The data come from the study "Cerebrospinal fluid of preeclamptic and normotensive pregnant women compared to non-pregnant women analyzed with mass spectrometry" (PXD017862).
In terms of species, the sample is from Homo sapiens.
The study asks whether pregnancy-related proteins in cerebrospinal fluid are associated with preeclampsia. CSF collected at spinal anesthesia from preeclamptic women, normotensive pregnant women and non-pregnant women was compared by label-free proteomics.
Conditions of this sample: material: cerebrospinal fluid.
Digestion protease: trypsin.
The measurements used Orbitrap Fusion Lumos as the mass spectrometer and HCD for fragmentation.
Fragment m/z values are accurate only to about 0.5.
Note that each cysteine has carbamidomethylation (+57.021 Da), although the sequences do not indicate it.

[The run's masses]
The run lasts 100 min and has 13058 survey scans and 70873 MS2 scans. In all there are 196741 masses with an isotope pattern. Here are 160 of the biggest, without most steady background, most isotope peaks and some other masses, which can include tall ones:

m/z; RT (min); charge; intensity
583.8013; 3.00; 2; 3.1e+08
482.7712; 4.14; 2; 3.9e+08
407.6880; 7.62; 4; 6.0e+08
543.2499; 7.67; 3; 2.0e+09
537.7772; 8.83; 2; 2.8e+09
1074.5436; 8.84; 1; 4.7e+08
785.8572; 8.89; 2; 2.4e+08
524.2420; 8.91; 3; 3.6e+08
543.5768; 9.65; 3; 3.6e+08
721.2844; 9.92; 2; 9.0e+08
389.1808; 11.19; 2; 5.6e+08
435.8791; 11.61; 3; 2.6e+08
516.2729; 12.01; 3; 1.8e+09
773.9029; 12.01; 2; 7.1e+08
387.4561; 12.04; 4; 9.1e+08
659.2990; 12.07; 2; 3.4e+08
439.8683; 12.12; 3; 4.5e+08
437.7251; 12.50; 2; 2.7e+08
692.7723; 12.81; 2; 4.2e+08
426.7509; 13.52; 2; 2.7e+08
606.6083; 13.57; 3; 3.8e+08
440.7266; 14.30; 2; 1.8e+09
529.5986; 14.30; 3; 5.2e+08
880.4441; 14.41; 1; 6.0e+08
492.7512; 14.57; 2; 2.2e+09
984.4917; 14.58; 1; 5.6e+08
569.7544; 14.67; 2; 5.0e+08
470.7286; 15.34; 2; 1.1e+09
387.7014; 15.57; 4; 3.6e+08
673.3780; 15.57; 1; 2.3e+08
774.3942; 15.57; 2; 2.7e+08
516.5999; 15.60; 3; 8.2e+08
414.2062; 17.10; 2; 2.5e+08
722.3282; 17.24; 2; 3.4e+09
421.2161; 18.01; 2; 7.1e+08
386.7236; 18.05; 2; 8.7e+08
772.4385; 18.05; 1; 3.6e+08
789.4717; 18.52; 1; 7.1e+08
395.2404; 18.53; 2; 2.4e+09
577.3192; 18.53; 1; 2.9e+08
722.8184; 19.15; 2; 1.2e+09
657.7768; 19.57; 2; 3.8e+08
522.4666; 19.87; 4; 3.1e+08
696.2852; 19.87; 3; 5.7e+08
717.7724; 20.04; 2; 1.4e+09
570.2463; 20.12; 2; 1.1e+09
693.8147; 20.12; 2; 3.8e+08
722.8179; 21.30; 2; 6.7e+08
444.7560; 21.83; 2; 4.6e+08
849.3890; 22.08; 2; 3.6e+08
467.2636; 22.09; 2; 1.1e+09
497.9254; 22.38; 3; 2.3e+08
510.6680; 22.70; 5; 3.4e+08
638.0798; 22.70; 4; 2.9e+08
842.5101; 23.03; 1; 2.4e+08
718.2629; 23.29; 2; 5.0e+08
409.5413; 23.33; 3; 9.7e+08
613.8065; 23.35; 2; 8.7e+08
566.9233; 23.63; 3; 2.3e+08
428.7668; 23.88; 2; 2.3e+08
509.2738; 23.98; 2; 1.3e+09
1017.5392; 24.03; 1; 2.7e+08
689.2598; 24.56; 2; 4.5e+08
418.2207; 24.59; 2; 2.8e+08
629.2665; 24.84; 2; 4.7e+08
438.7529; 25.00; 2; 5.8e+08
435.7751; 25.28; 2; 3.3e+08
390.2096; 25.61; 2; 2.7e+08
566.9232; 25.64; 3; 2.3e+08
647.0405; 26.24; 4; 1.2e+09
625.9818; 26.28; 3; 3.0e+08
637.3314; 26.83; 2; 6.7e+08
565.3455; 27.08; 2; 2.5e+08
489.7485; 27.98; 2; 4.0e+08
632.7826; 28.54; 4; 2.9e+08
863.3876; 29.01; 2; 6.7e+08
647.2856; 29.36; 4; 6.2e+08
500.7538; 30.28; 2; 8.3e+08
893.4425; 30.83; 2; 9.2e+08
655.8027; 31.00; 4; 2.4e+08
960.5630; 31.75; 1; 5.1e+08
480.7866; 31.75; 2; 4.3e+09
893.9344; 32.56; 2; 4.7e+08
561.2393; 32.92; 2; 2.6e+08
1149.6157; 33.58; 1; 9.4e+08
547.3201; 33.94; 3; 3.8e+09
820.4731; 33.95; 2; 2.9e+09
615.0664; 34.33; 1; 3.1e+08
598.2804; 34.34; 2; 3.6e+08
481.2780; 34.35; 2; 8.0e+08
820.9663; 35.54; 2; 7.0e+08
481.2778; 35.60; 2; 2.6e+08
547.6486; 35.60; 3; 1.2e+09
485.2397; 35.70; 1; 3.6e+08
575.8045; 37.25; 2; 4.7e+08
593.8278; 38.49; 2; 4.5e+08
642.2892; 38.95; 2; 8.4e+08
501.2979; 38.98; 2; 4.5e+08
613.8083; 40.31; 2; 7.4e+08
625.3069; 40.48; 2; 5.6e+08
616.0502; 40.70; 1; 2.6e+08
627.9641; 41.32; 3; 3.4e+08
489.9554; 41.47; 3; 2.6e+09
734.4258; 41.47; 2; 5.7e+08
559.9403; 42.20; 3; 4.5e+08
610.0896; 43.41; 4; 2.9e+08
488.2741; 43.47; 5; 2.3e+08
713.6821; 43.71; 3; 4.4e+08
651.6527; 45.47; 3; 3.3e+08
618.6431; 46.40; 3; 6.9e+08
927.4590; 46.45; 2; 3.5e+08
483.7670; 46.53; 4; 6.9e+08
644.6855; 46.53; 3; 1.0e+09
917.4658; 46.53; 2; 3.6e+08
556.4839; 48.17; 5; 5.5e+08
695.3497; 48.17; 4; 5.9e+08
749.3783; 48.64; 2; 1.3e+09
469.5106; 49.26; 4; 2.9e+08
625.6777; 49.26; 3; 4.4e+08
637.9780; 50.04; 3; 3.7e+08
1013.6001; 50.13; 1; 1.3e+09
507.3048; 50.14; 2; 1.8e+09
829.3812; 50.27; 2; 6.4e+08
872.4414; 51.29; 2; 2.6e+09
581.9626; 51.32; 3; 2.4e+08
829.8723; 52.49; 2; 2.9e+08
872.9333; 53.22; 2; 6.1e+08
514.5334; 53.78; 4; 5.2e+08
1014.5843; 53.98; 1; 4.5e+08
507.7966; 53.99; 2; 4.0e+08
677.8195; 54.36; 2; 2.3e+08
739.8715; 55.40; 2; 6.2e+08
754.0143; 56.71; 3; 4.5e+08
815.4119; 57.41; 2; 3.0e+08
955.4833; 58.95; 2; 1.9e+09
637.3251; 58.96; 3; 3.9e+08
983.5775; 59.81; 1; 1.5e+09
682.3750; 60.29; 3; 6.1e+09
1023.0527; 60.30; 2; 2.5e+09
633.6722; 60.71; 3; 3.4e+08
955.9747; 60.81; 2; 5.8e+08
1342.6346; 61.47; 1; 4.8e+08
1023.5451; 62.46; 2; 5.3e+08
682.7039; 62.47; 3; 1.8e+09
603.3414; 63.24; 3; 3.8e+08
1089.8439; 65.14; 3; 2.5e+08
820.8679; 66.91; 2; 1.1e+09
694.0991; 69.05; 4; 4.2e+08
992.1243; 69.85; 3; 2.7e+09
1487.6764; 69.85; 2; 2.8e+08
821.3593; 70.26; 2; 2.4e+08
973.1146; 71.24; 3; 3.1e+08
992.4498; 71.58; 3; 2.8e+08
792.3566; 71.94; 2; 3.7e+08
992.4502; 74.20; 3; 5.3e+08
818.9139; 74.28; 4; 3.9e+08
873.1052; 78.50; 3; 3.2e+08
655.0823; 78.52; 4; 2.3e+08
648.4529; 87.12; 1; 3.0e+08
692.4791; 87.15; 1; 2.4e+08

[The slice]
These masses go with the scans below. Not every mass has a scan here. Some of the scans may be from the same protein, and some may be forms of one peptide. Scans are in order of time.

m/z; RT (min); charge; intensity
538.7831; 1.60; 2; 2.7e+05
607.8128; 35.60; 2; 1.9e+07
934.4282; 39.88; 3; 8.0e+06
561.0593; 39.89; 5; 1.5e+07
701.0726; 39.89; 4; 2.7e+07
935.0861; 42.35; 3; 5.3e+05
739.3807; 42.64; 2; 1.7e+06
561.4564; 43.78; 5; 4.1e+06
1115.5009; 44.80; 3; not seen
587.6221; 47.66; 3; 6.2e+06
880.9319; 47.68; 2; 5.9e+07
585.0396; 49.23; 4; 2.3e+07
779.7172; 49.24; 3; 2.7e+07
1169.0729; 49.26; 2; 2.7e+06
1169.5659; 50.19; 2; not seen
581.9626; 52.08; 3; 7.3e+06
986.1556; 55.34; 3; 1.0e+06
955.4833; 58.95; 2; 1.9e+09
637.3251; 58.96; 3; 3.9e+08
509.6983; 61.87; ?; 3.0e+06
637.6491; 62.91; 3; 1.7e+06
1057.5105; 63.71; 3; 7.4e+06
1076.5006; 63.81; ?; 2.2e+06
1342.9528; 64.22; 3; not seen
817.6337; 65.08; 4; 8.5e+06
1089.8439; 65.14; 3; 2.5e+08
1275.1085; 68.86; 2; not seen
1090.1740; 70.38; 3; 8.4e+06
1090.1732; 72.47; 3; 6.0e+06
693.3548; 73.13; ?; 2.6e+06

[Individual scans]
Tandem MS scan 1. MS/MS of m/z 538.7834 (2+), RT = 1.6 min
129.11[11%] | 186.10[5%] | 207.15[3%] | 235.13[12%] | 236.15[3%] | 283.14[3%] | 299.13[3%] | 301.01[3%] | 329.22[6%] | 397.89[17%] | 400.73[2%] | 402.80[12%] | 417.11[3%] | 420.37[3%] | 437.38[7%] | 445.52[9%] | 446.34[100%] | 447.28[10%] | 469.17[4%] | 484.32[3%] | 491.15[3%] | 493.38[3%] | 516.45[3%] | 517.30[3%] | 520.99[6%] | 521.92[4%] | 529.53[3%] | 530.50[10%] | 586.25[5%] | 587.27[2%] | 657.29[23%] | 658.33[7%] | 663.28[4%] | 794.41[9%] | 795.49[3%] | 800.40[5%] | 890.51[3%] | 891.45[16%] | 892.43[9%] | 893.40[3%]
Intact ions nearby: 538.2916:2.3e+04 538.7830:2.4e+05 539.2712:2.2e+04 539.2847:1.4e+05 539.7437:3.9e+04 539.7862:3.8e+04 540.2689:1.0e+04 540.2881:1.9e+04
Peak assignments: 329.22 = y3 | 586.25 = y5 | 657.29 = y6 | 794.41 = y7 | 397.89 = y7++ | 891.45 = y8 | 446.34 = y8++ | 186.10 = b2 | 283.14 = b3 | 420.37 = b4 | 491.15 = b5 | 587.27 = y5 isotope | 658.33 = y6 isotope | 795.49 = y7 isotope | 892.43 = y8 isotope
Possible peptides:
#1 GKPHAQQ(deam)PGR [50%]
#2 GKPHAQ(deam)QPGR [45%]

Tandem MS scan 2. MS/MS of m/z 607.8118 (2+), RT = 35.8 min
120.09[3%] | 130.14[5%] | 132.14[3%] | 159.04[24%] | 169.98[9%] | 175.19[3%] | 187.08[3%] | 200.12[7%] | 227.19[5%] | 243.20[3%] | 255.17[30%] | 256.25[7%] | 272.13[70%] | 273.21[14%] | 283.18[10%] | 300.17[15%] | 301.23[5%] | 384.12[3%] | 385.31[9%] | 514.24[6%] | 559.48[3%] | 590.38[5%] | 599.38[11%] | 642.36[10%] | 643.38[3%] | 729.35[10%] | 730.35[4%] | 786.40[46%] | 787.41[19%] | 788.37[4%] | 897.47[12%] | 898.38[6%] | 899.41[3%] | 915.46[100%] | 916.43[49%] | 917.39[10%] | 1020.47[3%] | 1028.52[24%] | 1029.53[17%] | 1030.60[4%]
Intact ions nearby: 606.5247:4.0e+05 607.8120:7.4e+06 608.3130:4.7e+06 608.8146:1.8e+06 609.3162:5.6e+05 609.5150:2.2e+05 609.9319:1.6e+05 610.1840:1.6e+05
Peak assignments: 175.19 = y1 | 385.31 = y3 | 514.24 = y4 | 642.36 = y5 | 729.35 = y6 | 786.40 = y7 | 915.46 = y8 | 1028.52 = y9 | 300.17 = b2 | 255.17 = y2-NH3 | 897.47 = y8-H2O | 272.13 = y2 or a2 | 643.38 = y5 isotope | 730.35 = y6 isotope | 787.41 = y7 isotope | 916.43 = y8 isotope | 1029.53 = y9 isotope
Possible peptides:
#1 WLQ(deam)GSQELPR [75%]
#2 WLQGSQ(deam)ELPR [15%]

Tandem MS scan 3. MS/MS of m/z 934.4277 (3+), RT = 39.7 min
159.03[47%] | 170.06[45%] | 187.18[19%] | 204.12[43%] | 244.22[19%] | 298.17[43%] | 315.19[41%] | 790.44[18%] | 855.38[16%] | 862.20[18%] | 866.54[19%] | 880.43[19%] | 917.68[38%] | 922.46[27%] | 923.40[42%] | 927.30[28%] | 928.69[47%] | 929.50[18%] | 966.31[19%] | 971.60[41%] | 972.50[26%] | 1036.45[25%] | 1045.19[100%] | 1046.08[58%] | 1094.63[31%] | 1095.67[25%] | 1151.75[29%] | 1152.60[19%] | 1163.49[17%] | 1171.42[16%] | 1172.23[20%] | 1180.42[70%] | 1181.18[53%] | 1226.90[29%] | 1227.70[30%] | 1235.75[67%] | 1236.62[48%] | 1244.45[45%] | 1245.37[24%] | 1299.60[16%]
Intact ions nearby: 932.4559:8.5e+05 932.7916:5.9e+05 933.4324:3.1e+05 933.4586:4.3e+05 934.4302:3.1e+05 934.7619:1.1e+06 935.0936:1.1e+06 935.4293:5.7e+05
Peak assignments: 790.44 = y6 | 927.30 = y7 | 971.60 = y16++ | 1045.19 = y17++ | 1094.63 = y18++ | 1151.75 = y19++ | 1180.42 = y20++ | 1244.45 = y21++ | 315.19 = b2 | 1036.45 = y17-NH3++ or y17-H2O++ | 928.69 = prec-H2O+++ | 159.03 = Imm-W
Possible peptides:
#1 WQQGNVFSCSVMHEALHNHYTQK [90%]

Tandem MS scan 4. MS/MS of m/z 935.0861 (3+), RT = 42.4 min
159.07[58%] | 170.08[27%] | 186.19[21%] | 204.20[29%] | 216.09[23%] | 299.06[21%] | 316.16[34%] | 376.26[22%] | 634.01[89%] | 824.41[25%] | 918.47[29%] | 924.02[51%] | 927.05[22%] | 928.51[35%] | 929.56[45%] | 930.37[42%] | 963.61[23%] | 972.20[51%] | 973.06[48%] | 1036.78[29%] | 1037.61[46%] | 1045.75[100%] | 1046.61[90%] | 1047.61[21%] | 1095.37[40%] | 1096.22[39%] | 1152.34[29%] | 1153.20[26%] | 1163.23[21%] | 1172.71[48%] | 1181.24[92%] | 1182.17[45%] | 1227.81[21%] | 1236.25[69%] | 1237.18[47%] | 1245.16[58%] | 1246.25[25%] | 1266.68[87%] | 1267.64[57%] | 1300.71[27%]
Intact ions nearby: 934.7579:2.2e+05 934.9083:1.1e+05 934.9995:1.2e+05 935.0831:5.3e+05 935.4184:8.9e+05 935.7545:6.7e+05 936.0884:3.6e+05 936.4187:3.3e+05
Peak assignments: 376.26 = y3 | 972.20 = y16++ | 1045.75 = y17++ | 1095.37 = y18++ | 1152.34 = y19++ | 316.16 = b2 | 299.06 = b2-NH3 | 824.41 = y21-H2O+++ or y21-NH3+++ | 928.51 = y7 or y15++ | 1036.78 = y17-H2O++ or y17-NH3++ | 159.07 = Imm-W
Possible peptides:
#1 WQ(deam)QGNVFSCSVMHEALHN(deam)HYTQK [25%]
#2 WQ(deam)QGNVFSCSVMHEALHNHYTQ(deam)K [5%]
#3 something else [70%]

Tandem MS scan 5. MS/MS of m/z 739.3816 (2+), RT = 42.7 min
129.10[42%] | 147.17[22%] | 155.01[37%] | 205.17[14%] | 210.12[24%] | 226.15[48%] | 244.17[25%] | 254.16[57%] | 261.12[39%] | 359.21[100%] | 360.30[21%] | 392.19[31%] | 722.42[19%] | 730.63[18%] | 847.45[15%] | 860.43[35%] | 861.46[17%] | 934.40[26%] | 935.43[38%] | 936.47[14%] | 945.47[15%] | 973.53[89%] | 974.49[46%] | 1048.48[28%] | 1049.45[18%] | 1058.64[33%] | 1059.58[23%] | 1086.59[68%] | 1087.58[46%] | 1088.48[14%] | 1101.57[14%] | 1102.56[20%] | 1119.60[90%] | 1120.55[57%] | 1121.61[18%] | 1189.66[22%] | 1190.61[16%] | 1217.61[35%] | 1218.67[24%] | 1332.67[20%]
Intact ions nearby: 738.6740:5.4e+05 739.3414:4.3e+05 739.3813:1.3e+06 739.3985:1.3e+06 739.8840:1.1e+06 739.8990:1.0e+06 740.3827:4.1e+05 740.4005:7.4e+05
Peak assignments: 147.17 = y1 | 359.21 = y3 | 973.53 = y8 | 1217.61 = y10 | 261.12 = b2 | 1119.60 = b9 | 129.10 = y1-H2O | 1101.57 = b9-H2O | 1102.56 = b9-NH3 or y9-H2O | 730.63 = prec-H2O++ | 360.30 = y3 isotope | 974.49 = y8 isotope
Possible peptides:
#1 MEPFHFKN(deam)SVIK [75%]
#2 something else [25%]

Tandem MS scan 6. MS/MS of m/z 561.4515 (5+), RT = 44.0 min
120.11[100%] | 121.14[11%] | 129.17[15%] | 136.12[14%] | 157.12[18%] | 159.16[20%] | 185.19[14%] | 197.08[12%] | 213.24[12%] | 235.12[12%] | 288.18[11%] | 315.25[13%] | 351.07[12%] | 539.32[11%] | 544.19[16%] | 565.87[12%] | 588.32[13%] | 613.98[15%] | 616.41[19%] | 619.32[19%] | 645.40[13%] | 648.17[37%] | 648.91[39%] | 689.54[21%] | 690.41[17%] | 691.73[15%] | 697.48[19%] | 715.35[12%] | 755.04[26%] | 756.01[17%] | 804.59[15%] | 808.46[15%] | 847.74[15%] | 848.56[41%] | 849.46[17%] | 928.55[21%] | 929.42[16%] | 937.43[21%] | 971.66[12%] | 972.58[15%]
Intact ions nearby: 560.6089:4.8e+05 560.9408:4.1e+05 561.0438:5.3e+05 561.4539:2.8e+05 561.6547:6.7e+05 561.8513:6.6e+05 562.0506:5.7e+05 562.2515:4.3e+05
Peak assignments: 539.32 = y4 | 689.54 = y11++ | 755.04 = y12++ | 804.59 = y13++ | 565.87 = y14+++ | 619.32 = y15+++ | 971.66 = y16++ | 315.25 = b2 | 616.41 = b5 | 715.35 = b6 | 648.17 = b11++ or y16+++ | 120.11 = Imm-F | 136.12 = Imm-Y | 159.16 = Imm-W
Possible peptides:
#1 WQQ(deam)GN(deam)VFSCSVMHEALHNHYTQK [30%]
#2 WQQ(deam)GNVFSCSVMHEALHN(deam)HYTQK [15%]
#3 WQQGN(deam)VFSCSVMHEALHN(deam)HYTQK [10%]
#4 WQQGNVFSCSVMHEALHN(deam)HYTQ(deam)K [5%]
#5 something else [40%]

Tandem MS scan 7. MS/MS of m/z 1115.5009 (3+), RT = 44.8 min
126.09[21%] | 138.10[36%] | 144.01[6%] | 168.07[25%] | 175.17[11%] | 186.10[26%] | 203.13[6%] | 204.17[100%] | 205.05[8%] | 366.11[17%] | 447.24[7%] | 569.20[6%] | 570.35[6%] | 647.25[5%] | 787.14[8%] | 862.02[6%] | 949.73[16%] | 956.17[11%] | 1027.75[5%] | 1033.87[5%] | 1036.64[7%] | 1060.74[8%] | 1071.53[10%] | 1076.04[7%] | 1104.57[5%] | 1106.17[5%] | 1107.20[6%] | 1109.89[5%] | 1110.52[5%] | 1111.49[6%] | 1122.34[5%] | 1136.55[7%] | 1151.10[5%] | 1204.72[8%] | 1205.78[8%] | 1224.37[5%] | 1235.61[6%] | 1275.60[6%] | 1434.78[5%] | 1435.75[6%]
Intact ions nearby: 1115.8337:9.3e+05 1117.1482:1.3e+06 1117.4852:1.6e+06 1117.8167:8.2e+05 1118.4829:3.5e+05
Peak assignments: 175.17 = y1 | 956.17 = y9 or y29-H2O+++
Possible peptides:
#1 AGHGHSADSSRQSGTPHAETSSGGQAASSHEQAR selected as M+1 [60%]
#2 something else [40%]

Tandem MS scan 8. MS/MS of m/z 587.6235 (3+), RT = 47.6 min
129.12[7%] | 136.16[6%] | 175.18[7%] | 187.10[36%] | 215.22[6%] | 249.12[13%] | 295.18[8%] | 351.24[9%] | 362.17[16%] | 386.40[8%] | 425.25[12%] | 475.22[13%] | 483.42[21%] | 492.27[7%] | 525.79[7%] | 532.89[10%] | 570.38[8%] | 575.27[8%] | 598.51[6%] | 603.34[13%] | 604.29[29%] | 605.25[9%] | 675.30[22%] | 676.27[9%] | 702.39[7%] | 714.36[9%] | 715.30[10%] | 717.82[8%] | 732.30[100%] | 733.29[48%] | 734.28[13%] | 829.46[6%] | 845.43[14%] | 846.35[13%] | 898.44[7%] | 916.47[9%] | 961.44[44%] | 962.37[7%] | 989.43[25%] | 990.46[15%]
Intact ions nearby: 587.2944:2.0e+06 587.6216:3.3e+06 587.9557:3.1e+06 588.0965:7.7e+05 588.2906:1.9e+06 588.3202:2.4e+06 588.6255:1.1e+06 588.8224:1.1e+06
Peak assignments: 175.18 = y1 | 425.25 = y3 | 675.30 = y5 | 732.30 = y6 | 845.43 = y7 | 989.43 = y9 | 249.12 = b2 | 362.17 = b3 | 475.22 = b4 | 604.29 = b5 | 351.24 = b6++ | 829.46 = b8 | 916.47 = b9 | 714.36 = y6-H2O | 715.30 = y6-NH3 | 898.44 = b9-H2O | 570.38 = y11-H2O++ or y4-H2O | 136.16 = Imm-Y | 605.25 = b5 isotope | 676.27 = y5 isotope | 733.29 = y6 isotope | 990.46 = y9 isotope
Possible peptides:
#1 TM(ox)LLQ(deam)PAGSLGSYSYR [90%]

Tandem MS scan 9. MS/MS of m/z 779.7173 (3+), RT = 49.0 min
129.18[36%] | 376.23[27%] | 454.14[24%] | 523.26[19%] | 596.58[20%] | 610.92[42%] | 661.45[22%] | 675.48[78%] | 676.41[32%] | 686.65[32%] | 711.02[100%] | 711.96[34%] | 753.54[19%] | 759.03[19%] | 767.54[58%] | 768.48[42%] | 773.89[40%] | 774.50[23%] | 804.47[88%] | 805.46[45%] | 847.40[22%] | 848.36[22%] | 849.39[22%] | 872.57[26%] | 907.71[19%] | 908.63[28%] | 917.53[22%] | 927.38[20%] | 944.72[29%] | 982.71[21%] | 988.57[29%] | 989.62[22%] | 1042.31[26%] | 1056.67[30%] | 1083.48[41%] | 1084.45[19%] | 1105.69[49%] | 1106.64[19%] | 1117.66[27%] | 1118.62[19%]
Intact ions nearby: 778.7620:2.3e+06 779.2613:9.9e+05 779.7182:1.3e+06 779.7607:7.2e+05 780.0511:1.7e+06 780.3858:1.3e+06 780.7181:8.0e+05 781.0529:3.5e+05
Peak assignments: 376.23 = y3 | 523.26 = y4 | 804.47 = y7 | 917.53 = y8 | 988.57 = y9 | 1117.66 = y10 | 927.38 = b8 | 1083.48 = b10 | 610.92 = b11++ | 675.48 = b12++ | 711.02 = b13++ | 767.54 = b14++ | 872.57 = b16++ | 129.18 = y1-H2O | 773.89 = prec-H2O+++ | 805.46 = y7 isotope | 989.62 = y9 isotope | 1084.45 = b10 isotope | 1118.62 = y10 isotope
Possible peptides:
#1 KGDTFSCMVGHEALPLAFTQK [90%]

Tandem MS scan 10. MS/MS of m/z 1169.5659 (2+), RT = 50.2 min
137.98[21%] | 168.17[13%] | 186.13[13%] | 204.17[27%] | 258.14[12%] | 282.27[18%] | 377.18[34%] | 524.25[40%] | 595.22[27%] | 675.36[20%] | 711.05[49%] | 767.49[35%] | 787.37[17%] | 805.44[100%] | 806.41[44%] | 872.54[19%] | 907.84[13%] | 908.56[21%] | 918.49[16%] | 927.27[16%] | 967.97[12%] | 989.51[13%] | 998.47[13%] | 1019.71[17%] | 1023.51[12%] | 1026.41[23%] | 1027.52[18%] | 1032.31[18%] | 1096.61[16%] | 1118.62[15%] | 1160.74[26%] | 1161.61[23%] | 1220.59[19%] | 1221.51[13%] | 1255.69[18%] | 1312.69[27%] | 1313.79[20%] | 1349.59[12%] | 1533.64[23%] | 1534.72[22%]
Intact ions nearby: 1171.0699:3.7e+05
Relative to scan 9, the neutral mass is about 0.99 Da heavier. The peaks in common include scan 9's b8, b12++, b13++, b14++ and b16++.
Peak assignments: 377.18 = y3 | 524.25 = y4 | 595.22 = y5 | 805.44 = y7 | 918.49 = y8 | 989.51 = y9 | 1118.62 = y10 | 1255.69 = y11 | 1312.69 = y12 | 1019.71 = y18++ | 186.13 = b2 | 927.27 = b8 | 1026.41 = b9 | 1220.59 = b11 | 1349.59 = b12 | 675.36 = b12++ | 711.05 = b13++ | 1533.64 = b14 | 767.49 = b14++ | 872.54 = b16++ | 258.14 = y2-H2O | 787.37 = y7-H2O | 168.17 = b2-H2O | 998.47 = a9 | 1096.61 = b20++ or y20-H2O++ | 1160.74 = prec-H2O++ | 806.41 = y7 isotope | 1027.52 = b9 isotope | 1221.51 = b11 isotope | 1313.79 = y12 isotope | 1534.72 = b14 isotope
Possible peptides:
#1 KGDTFSCMVGHEALPLAFTQ(deam)K [95%]

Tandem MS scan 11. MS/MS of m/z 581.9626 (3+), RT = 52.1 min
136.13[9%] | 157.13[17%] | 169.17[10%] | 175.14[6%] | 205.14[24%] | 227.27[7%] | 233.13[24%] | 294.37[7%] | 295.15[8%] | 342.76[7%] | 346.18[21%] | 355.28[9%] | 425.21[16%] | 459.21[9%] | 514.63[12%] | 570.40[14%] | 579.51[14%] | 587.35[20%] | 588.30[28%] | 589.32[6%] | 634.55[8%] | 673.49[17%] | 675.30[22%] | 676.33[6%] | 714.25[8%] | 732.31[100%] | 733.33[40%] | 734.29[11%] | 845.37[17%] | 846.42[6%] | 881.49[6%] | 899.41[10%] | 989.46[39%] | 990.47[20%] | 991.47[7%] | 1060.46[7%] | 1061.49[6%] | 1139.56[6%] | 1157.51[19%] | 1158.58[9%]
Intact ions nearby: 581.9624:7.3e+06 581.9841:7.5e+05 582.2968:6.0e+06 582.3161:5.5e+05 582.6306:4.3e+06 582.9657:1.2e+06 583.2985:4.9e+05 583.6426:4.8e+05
Relative to scan 8, the neutral mass is about 16.98 Da lighter. Recurring here: that scan's y1, y3, y5, y6, y7 and y9. Moved by the same mass, divided by the ion's charge: scan 8's b5 to 587.35, b6++ to 342.76, b9 to 899.41.
Peak assignments: 175.14 = y1 | 425.21 = y3 | 588.30 = y4 | 675.30 = y5 | 732.31 = y6 | 845.37 = y7 | 989.46 = y9 | 1060.46 = y10 | 1157.51 = y11 | 579.51 = y11++ | 233.13 = b2 | 346.18 = b3 | 459.21 = b4 | 587.35 = b5 | 342.76 = b6++ | 899.41 = b9 | 157.13 = y1-H2O | 714.25 = y6-H2O | 881.49 = b9-H2O | 205.14 = a2 | 136.13 = Imm-Y | 589.32 = y4 isotope | 676.33 = y5 isotope | 733.33 = y6 isotope | 846.42 = y7 isotope | 990.47 = y9 isotope | 1158.58 = y11 isotope
Possible peptides:
#1 TMLLQPAGSLGSYSYR [99%]

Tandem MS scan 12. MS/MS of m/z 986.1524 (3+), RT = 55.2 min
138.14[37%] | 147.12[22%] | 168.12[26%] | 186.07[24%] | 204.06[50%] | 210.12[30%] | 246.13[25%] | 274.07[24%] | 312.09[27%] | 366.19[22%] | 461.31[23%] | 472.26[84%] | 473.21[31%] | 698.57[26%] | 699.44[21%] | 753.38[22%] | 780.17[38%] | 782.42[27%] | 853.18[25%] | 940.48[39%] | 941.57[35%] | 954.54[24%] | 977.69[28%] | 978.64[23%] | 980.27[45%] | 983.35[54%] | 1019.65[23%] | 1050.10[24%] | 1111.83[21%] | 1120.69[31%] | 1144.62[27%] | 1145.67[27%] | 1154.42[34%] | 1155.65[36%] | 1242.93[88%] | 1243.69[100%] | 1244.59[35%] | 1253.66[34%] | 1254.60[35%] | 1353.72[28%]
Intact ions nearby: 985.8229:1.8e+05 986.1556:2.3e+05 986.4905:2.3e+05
Peak assignments: 147.12 = y1 | 246.13 = y2 | 472.26 = y4 | 940.48 = y8 | 1154.42 = y10 | 1253.66 = y11 | 1019.65 = y18++ | 461.31 = b4 | 1144.62 = b10 | 1243.69 = b11 | 1120.69 = b20++ | 1242.93 = b22++ | 1111.83 = b20-H2O++ | 473.21 = y4 isotope | 1244.59 = b11 isotope
Possible peptides:
#1 DTLMISRTPEVTCVVVDVSHEDPEVK selected as M+1 [90%]

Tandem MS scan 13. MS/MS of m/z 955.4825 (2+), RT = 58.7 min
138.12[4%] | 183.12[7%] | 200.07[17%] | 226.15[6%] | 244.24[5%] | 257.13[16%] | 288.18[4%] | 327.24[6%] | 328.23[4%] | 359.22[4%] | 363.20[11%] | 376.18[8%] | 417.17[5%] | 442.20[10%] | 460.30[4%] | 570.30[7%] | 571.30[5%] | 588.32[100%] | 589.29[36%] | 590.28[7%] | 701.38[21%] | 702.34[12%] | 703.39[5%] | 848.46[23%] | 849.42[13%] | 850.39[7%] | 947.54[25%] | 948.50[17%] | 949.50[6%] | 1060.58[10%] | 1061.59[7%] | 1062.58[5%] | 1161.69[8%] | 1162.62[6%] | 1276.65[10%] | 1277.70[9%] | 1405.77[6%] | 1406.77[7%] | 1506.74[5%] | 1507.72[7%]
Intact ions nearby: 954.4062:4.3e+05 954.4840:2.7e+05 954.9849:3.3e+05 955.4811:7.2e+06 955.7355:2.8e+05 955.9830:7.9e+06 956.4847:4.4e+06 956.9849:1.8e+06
Peak assignments: 363.20 = y3 | 588.32 = y5 | 701.38 = y6 | 848.46 = y7 | 947.54 = y8 | 1060.58 = y9 | 1161.69 = y10 | 1276.65 = y11 | 1405.77 = y12 | 1506.74 = y13 | 200.07 = b2 | 257.13 = b3 | 850.39 = b8 | 244.24 = y2-H2O | 570.30 = y5-H2O | 183.12 = b2-NH3 | 376.18 = a4 | 589.29 = y5 isotope | 702.34 = y6 isotope | 849.42 = y7 isotope | 948.50 = y8 isotope | 1061.59 = y9 isotope | 1162.62 = y10 isotope | 1277.70 = y11 isotope
Possible peptides:
#1 AQGFTEDTIVFLPQTDK [99%]

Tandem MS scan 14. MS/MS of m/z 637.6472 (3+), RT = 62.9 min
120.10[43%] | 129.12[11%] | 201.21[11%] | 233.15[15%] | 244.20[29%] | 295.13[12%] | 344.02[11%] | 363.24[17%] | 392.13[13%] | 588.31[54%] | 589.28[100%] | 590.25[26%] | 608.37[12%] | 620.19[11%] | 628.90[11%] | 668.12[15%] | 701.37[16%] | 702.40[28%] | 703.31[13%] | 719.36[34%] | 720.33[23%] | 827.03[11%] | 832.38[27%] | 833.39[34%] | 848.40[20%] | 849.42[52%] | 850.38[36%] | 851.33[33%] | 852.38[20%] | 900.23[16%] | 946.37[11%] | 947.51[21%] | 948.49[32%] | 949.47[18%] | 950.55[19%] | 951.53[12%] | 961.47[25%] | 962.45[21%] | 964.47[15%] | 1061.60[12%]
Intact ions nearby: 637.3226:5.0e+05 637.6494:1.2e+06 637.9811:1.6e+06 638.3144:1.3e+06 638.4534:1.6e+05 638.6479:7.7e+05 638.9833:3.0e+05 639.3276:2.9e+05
Against scan 13, this peptide measures about 0.97 Da heavier. Shared peaks include scan 13's y3, y5, y6, y7 and y8.
Peak assignments: 363.24 = y3 | 588.31 = y5 | 701.37 = y6 | 848.40 = y7 | 947.51 = y8 | 201.21 = b2 | 964.47 = b9 | 129.12 = y1-H2O | 244.20 = y2-H2O | 946.37 = b9-H2O | 120.10 = Imm-F
Possible peptides:
#1 AQ(deam)GFTEDTIVFLPQTDK [50%]
#2 AQGFTEDTIVFLPQ(deam)TDK [35%]
#3 something else [15%]

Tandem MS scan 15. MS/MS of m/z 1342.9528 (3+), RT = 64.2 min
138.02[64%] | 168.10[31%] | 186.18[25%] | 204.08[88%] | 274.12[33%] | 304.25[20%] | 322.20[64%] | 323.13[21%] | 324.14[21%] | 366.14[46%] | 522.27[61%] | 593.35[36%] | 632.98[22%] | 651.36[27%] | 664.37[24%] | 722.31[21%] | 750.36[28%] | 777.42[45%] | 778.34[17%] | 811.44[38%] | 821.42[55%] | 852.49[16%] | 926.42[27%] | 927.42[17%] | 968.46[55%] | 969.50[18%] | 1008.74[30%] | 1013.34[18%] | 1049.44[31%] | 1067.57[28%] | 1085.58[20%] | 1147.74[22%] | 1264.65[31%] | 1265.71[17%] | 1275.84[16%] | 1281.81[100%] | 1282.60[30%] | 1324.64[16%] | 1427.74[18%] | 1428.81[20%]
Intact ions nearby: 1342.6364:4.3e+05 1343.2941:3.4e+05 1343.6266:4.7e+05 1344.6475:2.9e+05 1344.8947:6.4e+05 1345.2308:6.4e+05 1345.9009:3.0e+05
Peak assignments: 777.42 = y7 | 1049.44 = y10 | 1264.65 = y12 | 632.98 = y12++ | 1427.74 = y13 | 1147.74 = y20++ | 304.25 = y2-H2O or b3-H2O | 322.20 = y2 or b3 | 1008.74 = y18++ or y27+++ | 778.34 = y7 isotope | 1265.71 = y12 isotope
Possible peptides:
#1 SPHWGSTYSVSVVETDYDQYALLYSQGSKGPGEDFR selected as M+1 [50%]
#2 something else [50%]

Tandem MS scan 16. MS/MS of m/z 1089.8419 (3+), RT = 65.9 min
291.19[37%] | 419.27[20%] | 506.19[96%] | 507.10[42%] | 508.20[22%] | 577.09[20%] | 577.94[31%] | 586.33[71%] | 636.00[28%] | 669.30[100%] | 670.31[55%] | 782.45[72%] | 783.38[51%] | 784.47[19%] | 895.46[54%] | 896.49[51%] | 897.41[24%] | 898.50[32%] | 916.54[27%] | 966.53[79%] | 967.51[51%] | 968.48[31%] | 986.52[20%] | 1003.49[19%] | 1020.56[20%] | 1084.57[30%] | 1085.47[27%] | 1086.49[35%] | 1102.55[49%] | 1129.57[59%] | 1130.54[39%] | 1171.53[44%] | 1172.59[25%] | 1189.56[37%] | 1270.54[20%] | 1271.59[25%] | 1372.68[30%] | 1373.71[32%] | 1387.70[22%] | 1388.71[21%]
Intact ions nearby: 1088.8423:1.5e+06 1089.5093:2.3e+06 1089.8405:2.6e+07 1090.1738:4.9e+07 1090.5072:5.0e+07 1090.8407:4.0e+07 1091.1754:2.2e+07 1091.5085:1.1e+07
Peak assignments: 291.19 = y3 | 419.27 = y4 | 506.19 = y5 | 669.30 = y6 | 782.45 = y7 | 895.46 = y8 | 966.53 = y9 | 1129.57 = y10 | 1372.68 = y12 | 916.54 = b8 | 1003.49 = b9 | 1102.55 = b10 | 1189.56 = b11 | 1387.70 = b13 | 1171.53 = b11-H2O | 1270.54 = b12-H2O | 1271.59 = b12-NH3 | 636.00 = b12-H2O++ | 507.10 = y5 isotope | 670.31 = y6 isotope | 967.51 = y9 isotope | 1130.54 = y10 isotope | 1172.59 = b11-H2O isotope | 1373.71 = y12 isotope | 1388.71 = b13 isotope
Possible peptides:
#1 SPHWGSTYSVSVVETDYDQYALLYSQGSK [99%]

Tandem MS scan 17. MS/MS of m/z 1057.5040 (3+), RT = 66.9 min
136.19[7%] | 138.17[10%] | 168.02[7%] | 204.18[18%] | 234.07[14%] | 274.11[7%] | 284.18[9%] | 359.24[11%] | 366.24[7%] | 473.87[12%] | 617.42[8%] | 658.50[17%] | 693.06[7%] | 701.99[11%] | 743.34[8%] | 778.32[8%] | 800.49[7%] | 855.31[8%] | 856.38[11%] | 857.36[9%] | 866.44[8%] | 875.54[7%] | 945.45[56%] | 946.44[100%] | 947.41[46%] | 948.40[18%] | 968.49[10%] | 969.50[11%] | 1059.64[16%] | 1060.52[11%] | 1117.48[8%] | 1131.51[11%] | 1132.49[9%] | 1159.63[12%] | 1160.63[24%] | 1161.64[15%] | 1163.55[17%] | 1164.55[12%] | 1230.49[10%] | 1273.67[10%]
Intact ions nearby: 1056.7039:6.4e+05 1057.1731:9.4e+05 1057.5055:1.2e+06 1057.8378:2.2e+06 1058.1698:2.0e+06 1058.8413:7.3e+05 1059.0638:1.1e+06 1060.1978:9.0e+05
Peak assignments: 204.18 = y2 | 138.17 = y3++ | 778.32 = y7 | 946.44 = y9 | 473.87 = y9++ | 1059.64 = y10 | 1160.63 = y11 | 1273.67 = y12 | 359.24 = b3 | 234.07 = a2 | 136.19 = Imm-Y | 947.41 = y9 isotope | 1060.52 = y10 isotope | 1161.64 = y11 isotope
Possible peptides:
#1 NFPPSQDASGDLYTTSSQLTLPATQ(deam)CLAGK selected as M+1 [75%]
#2 NFPPSQ(deam)DASGDLYTTSSQLTLPATQ(deam)CLAGK [10%]
#3 something else [15%]

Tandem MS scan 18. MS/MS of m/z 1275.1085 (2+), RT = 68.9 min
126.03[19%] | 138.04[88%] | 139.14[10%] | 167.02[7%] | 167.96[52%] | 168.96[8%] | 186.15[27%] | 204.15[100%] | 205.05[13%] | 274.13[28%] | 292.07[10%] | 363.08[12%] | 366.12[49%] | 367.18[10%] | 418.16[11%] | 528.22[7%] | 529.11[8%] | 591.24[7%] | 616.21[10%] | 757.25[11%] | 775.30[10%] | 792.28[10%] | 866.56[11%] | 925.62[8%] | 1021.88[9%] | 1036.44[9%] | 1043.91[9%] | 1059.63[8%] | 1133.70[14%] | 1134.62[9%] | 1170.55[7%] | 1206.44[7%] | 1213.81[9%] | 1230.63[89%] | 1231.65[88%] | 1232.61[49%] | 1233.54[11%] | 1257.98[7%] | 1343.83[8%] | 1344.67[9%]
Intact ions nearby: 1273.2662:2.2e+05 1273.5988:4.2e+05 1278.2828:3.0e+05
Peak assignments: 1036.44 = y9 | 1133.70 = y10 | 1230.63 = y11 | 616.21 = y11++ | 1343.83 = y12 | 363.08 = b3 | 591.24 = b5 | 792.28 = b7 | 1059.63 = b10 | 1206.44 = b11 | 775.30 = b7-NH3 | 1134.62 = y10 isotope
Possible peptides:
#1 SCDVESNPGIFLPPGTQ(deam)AEFNLR [65%]
#2 SCDVESNPGIFLPPGTQAEFN(deam)LR [15%]
#3 something else [20%]

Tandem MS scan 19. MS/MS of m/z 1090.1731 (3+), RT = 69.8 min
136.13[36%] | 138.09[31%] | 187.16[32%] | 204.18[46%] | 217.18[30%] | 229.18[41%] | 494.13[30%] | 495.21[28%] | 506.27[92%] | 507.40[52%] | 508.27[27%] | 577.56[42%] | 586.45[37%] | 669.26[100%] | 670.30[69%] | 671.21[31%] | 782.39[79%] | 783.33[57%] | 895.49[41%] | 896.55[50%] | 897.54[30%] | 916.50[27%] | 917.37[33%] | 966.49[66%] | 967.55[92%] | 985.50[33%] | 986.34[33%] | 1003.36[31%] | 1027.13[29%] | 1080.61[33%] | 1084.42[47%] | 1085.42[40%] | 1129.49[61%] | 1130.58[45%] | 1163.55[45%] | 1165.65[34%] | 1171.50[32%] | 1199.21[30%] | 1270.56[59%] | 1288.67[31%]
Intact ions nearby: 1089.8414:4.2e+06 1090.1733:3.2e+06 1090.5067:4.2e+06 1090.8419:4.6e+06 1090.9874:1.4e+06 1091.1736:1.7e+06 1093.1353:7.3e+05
Peak assignments: 506.27 = y5 | 669.26 = y6 | 782.39 = y7 | 895.49 = y8 | 966.49 = y9 | 1129.49 = y10 | 916.50 = b8 | 1003.36 = b9 | 1288.67 = b12 | 217.18 = y2-NH3 | 1171.50 = b11-H2O | 1270.56 = b12-H2O | 136.13 = Imm-Y | 1130.58 = y10 isotope
Possible peptides:
#1 SPHWGSTYSVSVVETDYDQYALLYSQGSK selected as M+1 [75%]
#2 SPHWGSTYSVSVVETDYDQ(deam)YALLYSQGSK [5%]
#3 something else [20%]

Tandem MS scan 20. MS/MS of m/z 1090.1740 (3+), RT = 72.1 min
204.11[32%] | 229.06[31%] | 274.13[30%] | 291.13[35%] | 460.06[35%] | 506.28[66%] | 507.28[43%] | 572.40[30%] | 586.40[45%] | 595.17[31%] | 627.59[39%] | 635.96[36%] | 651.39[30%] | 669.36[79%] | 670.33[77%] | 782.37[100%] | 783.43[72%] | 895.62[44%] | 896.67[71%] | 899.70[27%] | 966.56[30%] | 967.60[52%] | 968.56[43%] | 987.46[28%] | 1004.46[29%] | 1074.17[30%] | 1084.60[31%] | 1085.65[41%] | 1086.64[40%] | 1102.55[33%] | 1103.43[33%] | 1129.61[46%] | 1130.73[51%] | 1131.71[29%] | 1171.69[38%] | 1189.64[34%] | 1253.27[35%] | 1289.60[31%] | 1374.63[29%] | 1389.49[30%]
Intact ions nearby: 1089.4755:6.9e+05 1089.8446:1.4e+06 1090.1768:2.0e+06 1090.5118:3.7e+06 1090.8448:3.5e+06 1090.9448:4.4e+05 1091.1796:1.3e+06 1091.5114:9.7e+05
Peak assignments: 291.13 = y3 | 506.28 = y5 | 669.36 = y6 | 782.37 = y7 | 895.62 = y8 | 966.56 = y9 | 1129.61 = y10 | 1102.55 = b10 | 1189.64 = b11 | 651.39 = y6-H2O
Possible peptides:
#1 SPHWGSTYSVSVVETDYDQYALLYSQGSK selected as M+1 [75%]
#2 SPHWGSTYSVSVVETDYDQ(deam)YALLYSQGSK [5%]
#3 something else [20%]

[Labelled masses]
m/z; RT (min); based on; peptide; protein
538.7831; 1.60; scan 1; GKPHAQQ(deam)PGR (site uncertain); GPR158
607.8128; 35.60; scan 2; WLQ(deam)GSQELPR (site uncertain); IGHA1 (or a close relative)
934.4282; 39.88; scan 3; WQQGNVFSCSVMHEALHNHYTQK; Immunoglobulin gamma-1 heavy chain (P0DOX5) (or a close relative)
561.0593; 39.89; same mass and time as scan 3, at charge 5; WQQGNVFSCSVMHEALHNHYTQK; Immunoglobulin gamma-1 heavy chain (P0DOX5) (or a close relative)
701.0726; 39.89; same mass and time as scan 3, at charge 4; WQQGNVFSCSVMHEALHNHYTQK; Immunoglobulin gamma-1 heavy chain (P0DOX5) (or a close relative)
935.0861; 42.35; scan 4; WQ(deam)QGNVFSCSVMHEALHN(deam)HYTQK (only a guess); Immunoglobulin gamma-1 heavy chain (P0DOX5) (or a close relative), if the peptide is right
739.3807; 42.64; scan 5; MEPFHFKN(deam)SVIK (uncertain); SERPING1, if the peptide is right
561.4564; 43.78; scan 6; WQQ(deam)GN(deam)VFSCSVMHEALHNHYTQK (only a guess); Immunoglobulin gamma-1 heavy chain (P0DOX5) (or a close relative), if the peptide is right
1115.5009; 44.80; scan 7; AGHGHSADSSRQSGTPHAETSSGGQAASSHEQAR selected as M+1 (uncertain); FLG, a contaminant, if the peptide is right
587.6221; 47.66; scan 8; TM(ox)LLQ(deam)PAGSLGSYSYR; PTGDS
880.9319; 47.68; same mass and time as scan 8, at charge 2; TM(ox)LLQ(deam)PAGSLGSYSYR; PTGDS
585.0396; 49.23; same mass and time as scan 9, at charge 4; KGDTFSCMVGHEALPLAFTQK; IGHA1
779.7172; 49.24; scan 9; KGDTFSCMVGHEALPLAFTQK; IGHA1
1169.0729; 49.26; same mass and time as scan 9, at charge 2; KGDTFSCMVGHEALPLAFTQK; IGHA1
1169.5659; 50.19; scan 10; KGDTFSCMVGHEALPLAFTQ(deam)K; IGHA1
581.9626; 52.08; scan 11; TMLLQPAGSLGSYSYR; PTGDS
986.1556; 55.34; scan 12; DTLMISRTPEVTCVVVDVSHEDPEVK selected as M+1; Immunoglobulin gamma-1 heavy chain (P0DOX5) (or a close relative)
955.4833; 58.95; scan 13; AQGFTEDTIVFLPQTDK; PTGDS
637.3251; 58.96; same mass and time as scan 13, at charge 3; AQGFTEDTIVFLPQTDK; PTGDS
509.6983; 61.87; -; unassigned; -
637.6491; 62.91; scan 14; AQ(deam)GFTEDTIVFLPQTDK (site uncertain); PTGDS
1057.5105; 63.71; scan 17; NFPPSQDASGDLYTTSSQLTLPATQ(deam)CLAGK selected as M+1 (uncertain); IGHA1, if the peptide is right
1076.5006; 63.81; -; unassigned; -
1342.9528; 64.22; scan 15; SPHWGSTYSVSVVETDYDQYALLYSQGSKGPGEDFR selected as M+1 (only a guess); PTGDS, if the peptide is right
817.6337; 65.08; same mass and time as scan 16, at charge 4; SPHWGSTYSVSVVETDYDQYALLYSQGSK; PTGDS
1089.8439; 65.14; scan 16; SPHWGSTYSVSVVETDYDQYALLYSQGSK; PTGDS
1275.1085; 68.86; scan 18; SCDVESNPGIFLPPGTQ(deam)AEFNLR (uncertain); SHBG, if the peptide is right
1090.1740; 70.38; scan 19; SPHWGSTYSVSVVETDYDQYALLYSQGSK selected as M+1 (uncertain); PTGDS
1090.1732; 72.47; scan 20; SPHWGSTYSVSVVETDYDQYALLYSQGSK selected as M+1 (uncertain); PTGDS, if the peptide is right
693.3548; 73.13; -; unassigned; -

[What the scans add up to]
- Scans 2, 9 and 10: 2 peptides of Immunoglobulin heavy constant alpha 1 (IGHA1, P01876). These scans cover residues 264-273 and 307-327 of its 398 residues. 1 of the peptides could also come from a close relative. Scan 17 may belong here too.
- Scans 3 and 12: 2 peptides of Immunoglobulin gamma-1 heavy chain (P0DOX5). These scans cover residues 251-276 and 419-441 of its 449 residues. Each could also come from a close relative. Scans 4 and 6 may belong here too.
- Scans 8, 11, 13, 14, 16 and 19: 3 peptides of Prostaglandin-H2 D-isomerase (PTGDS, P41222). These scans cover residues 93-137 and 169-185 of its 190 residues. Scans 15 and 20 may belong here too.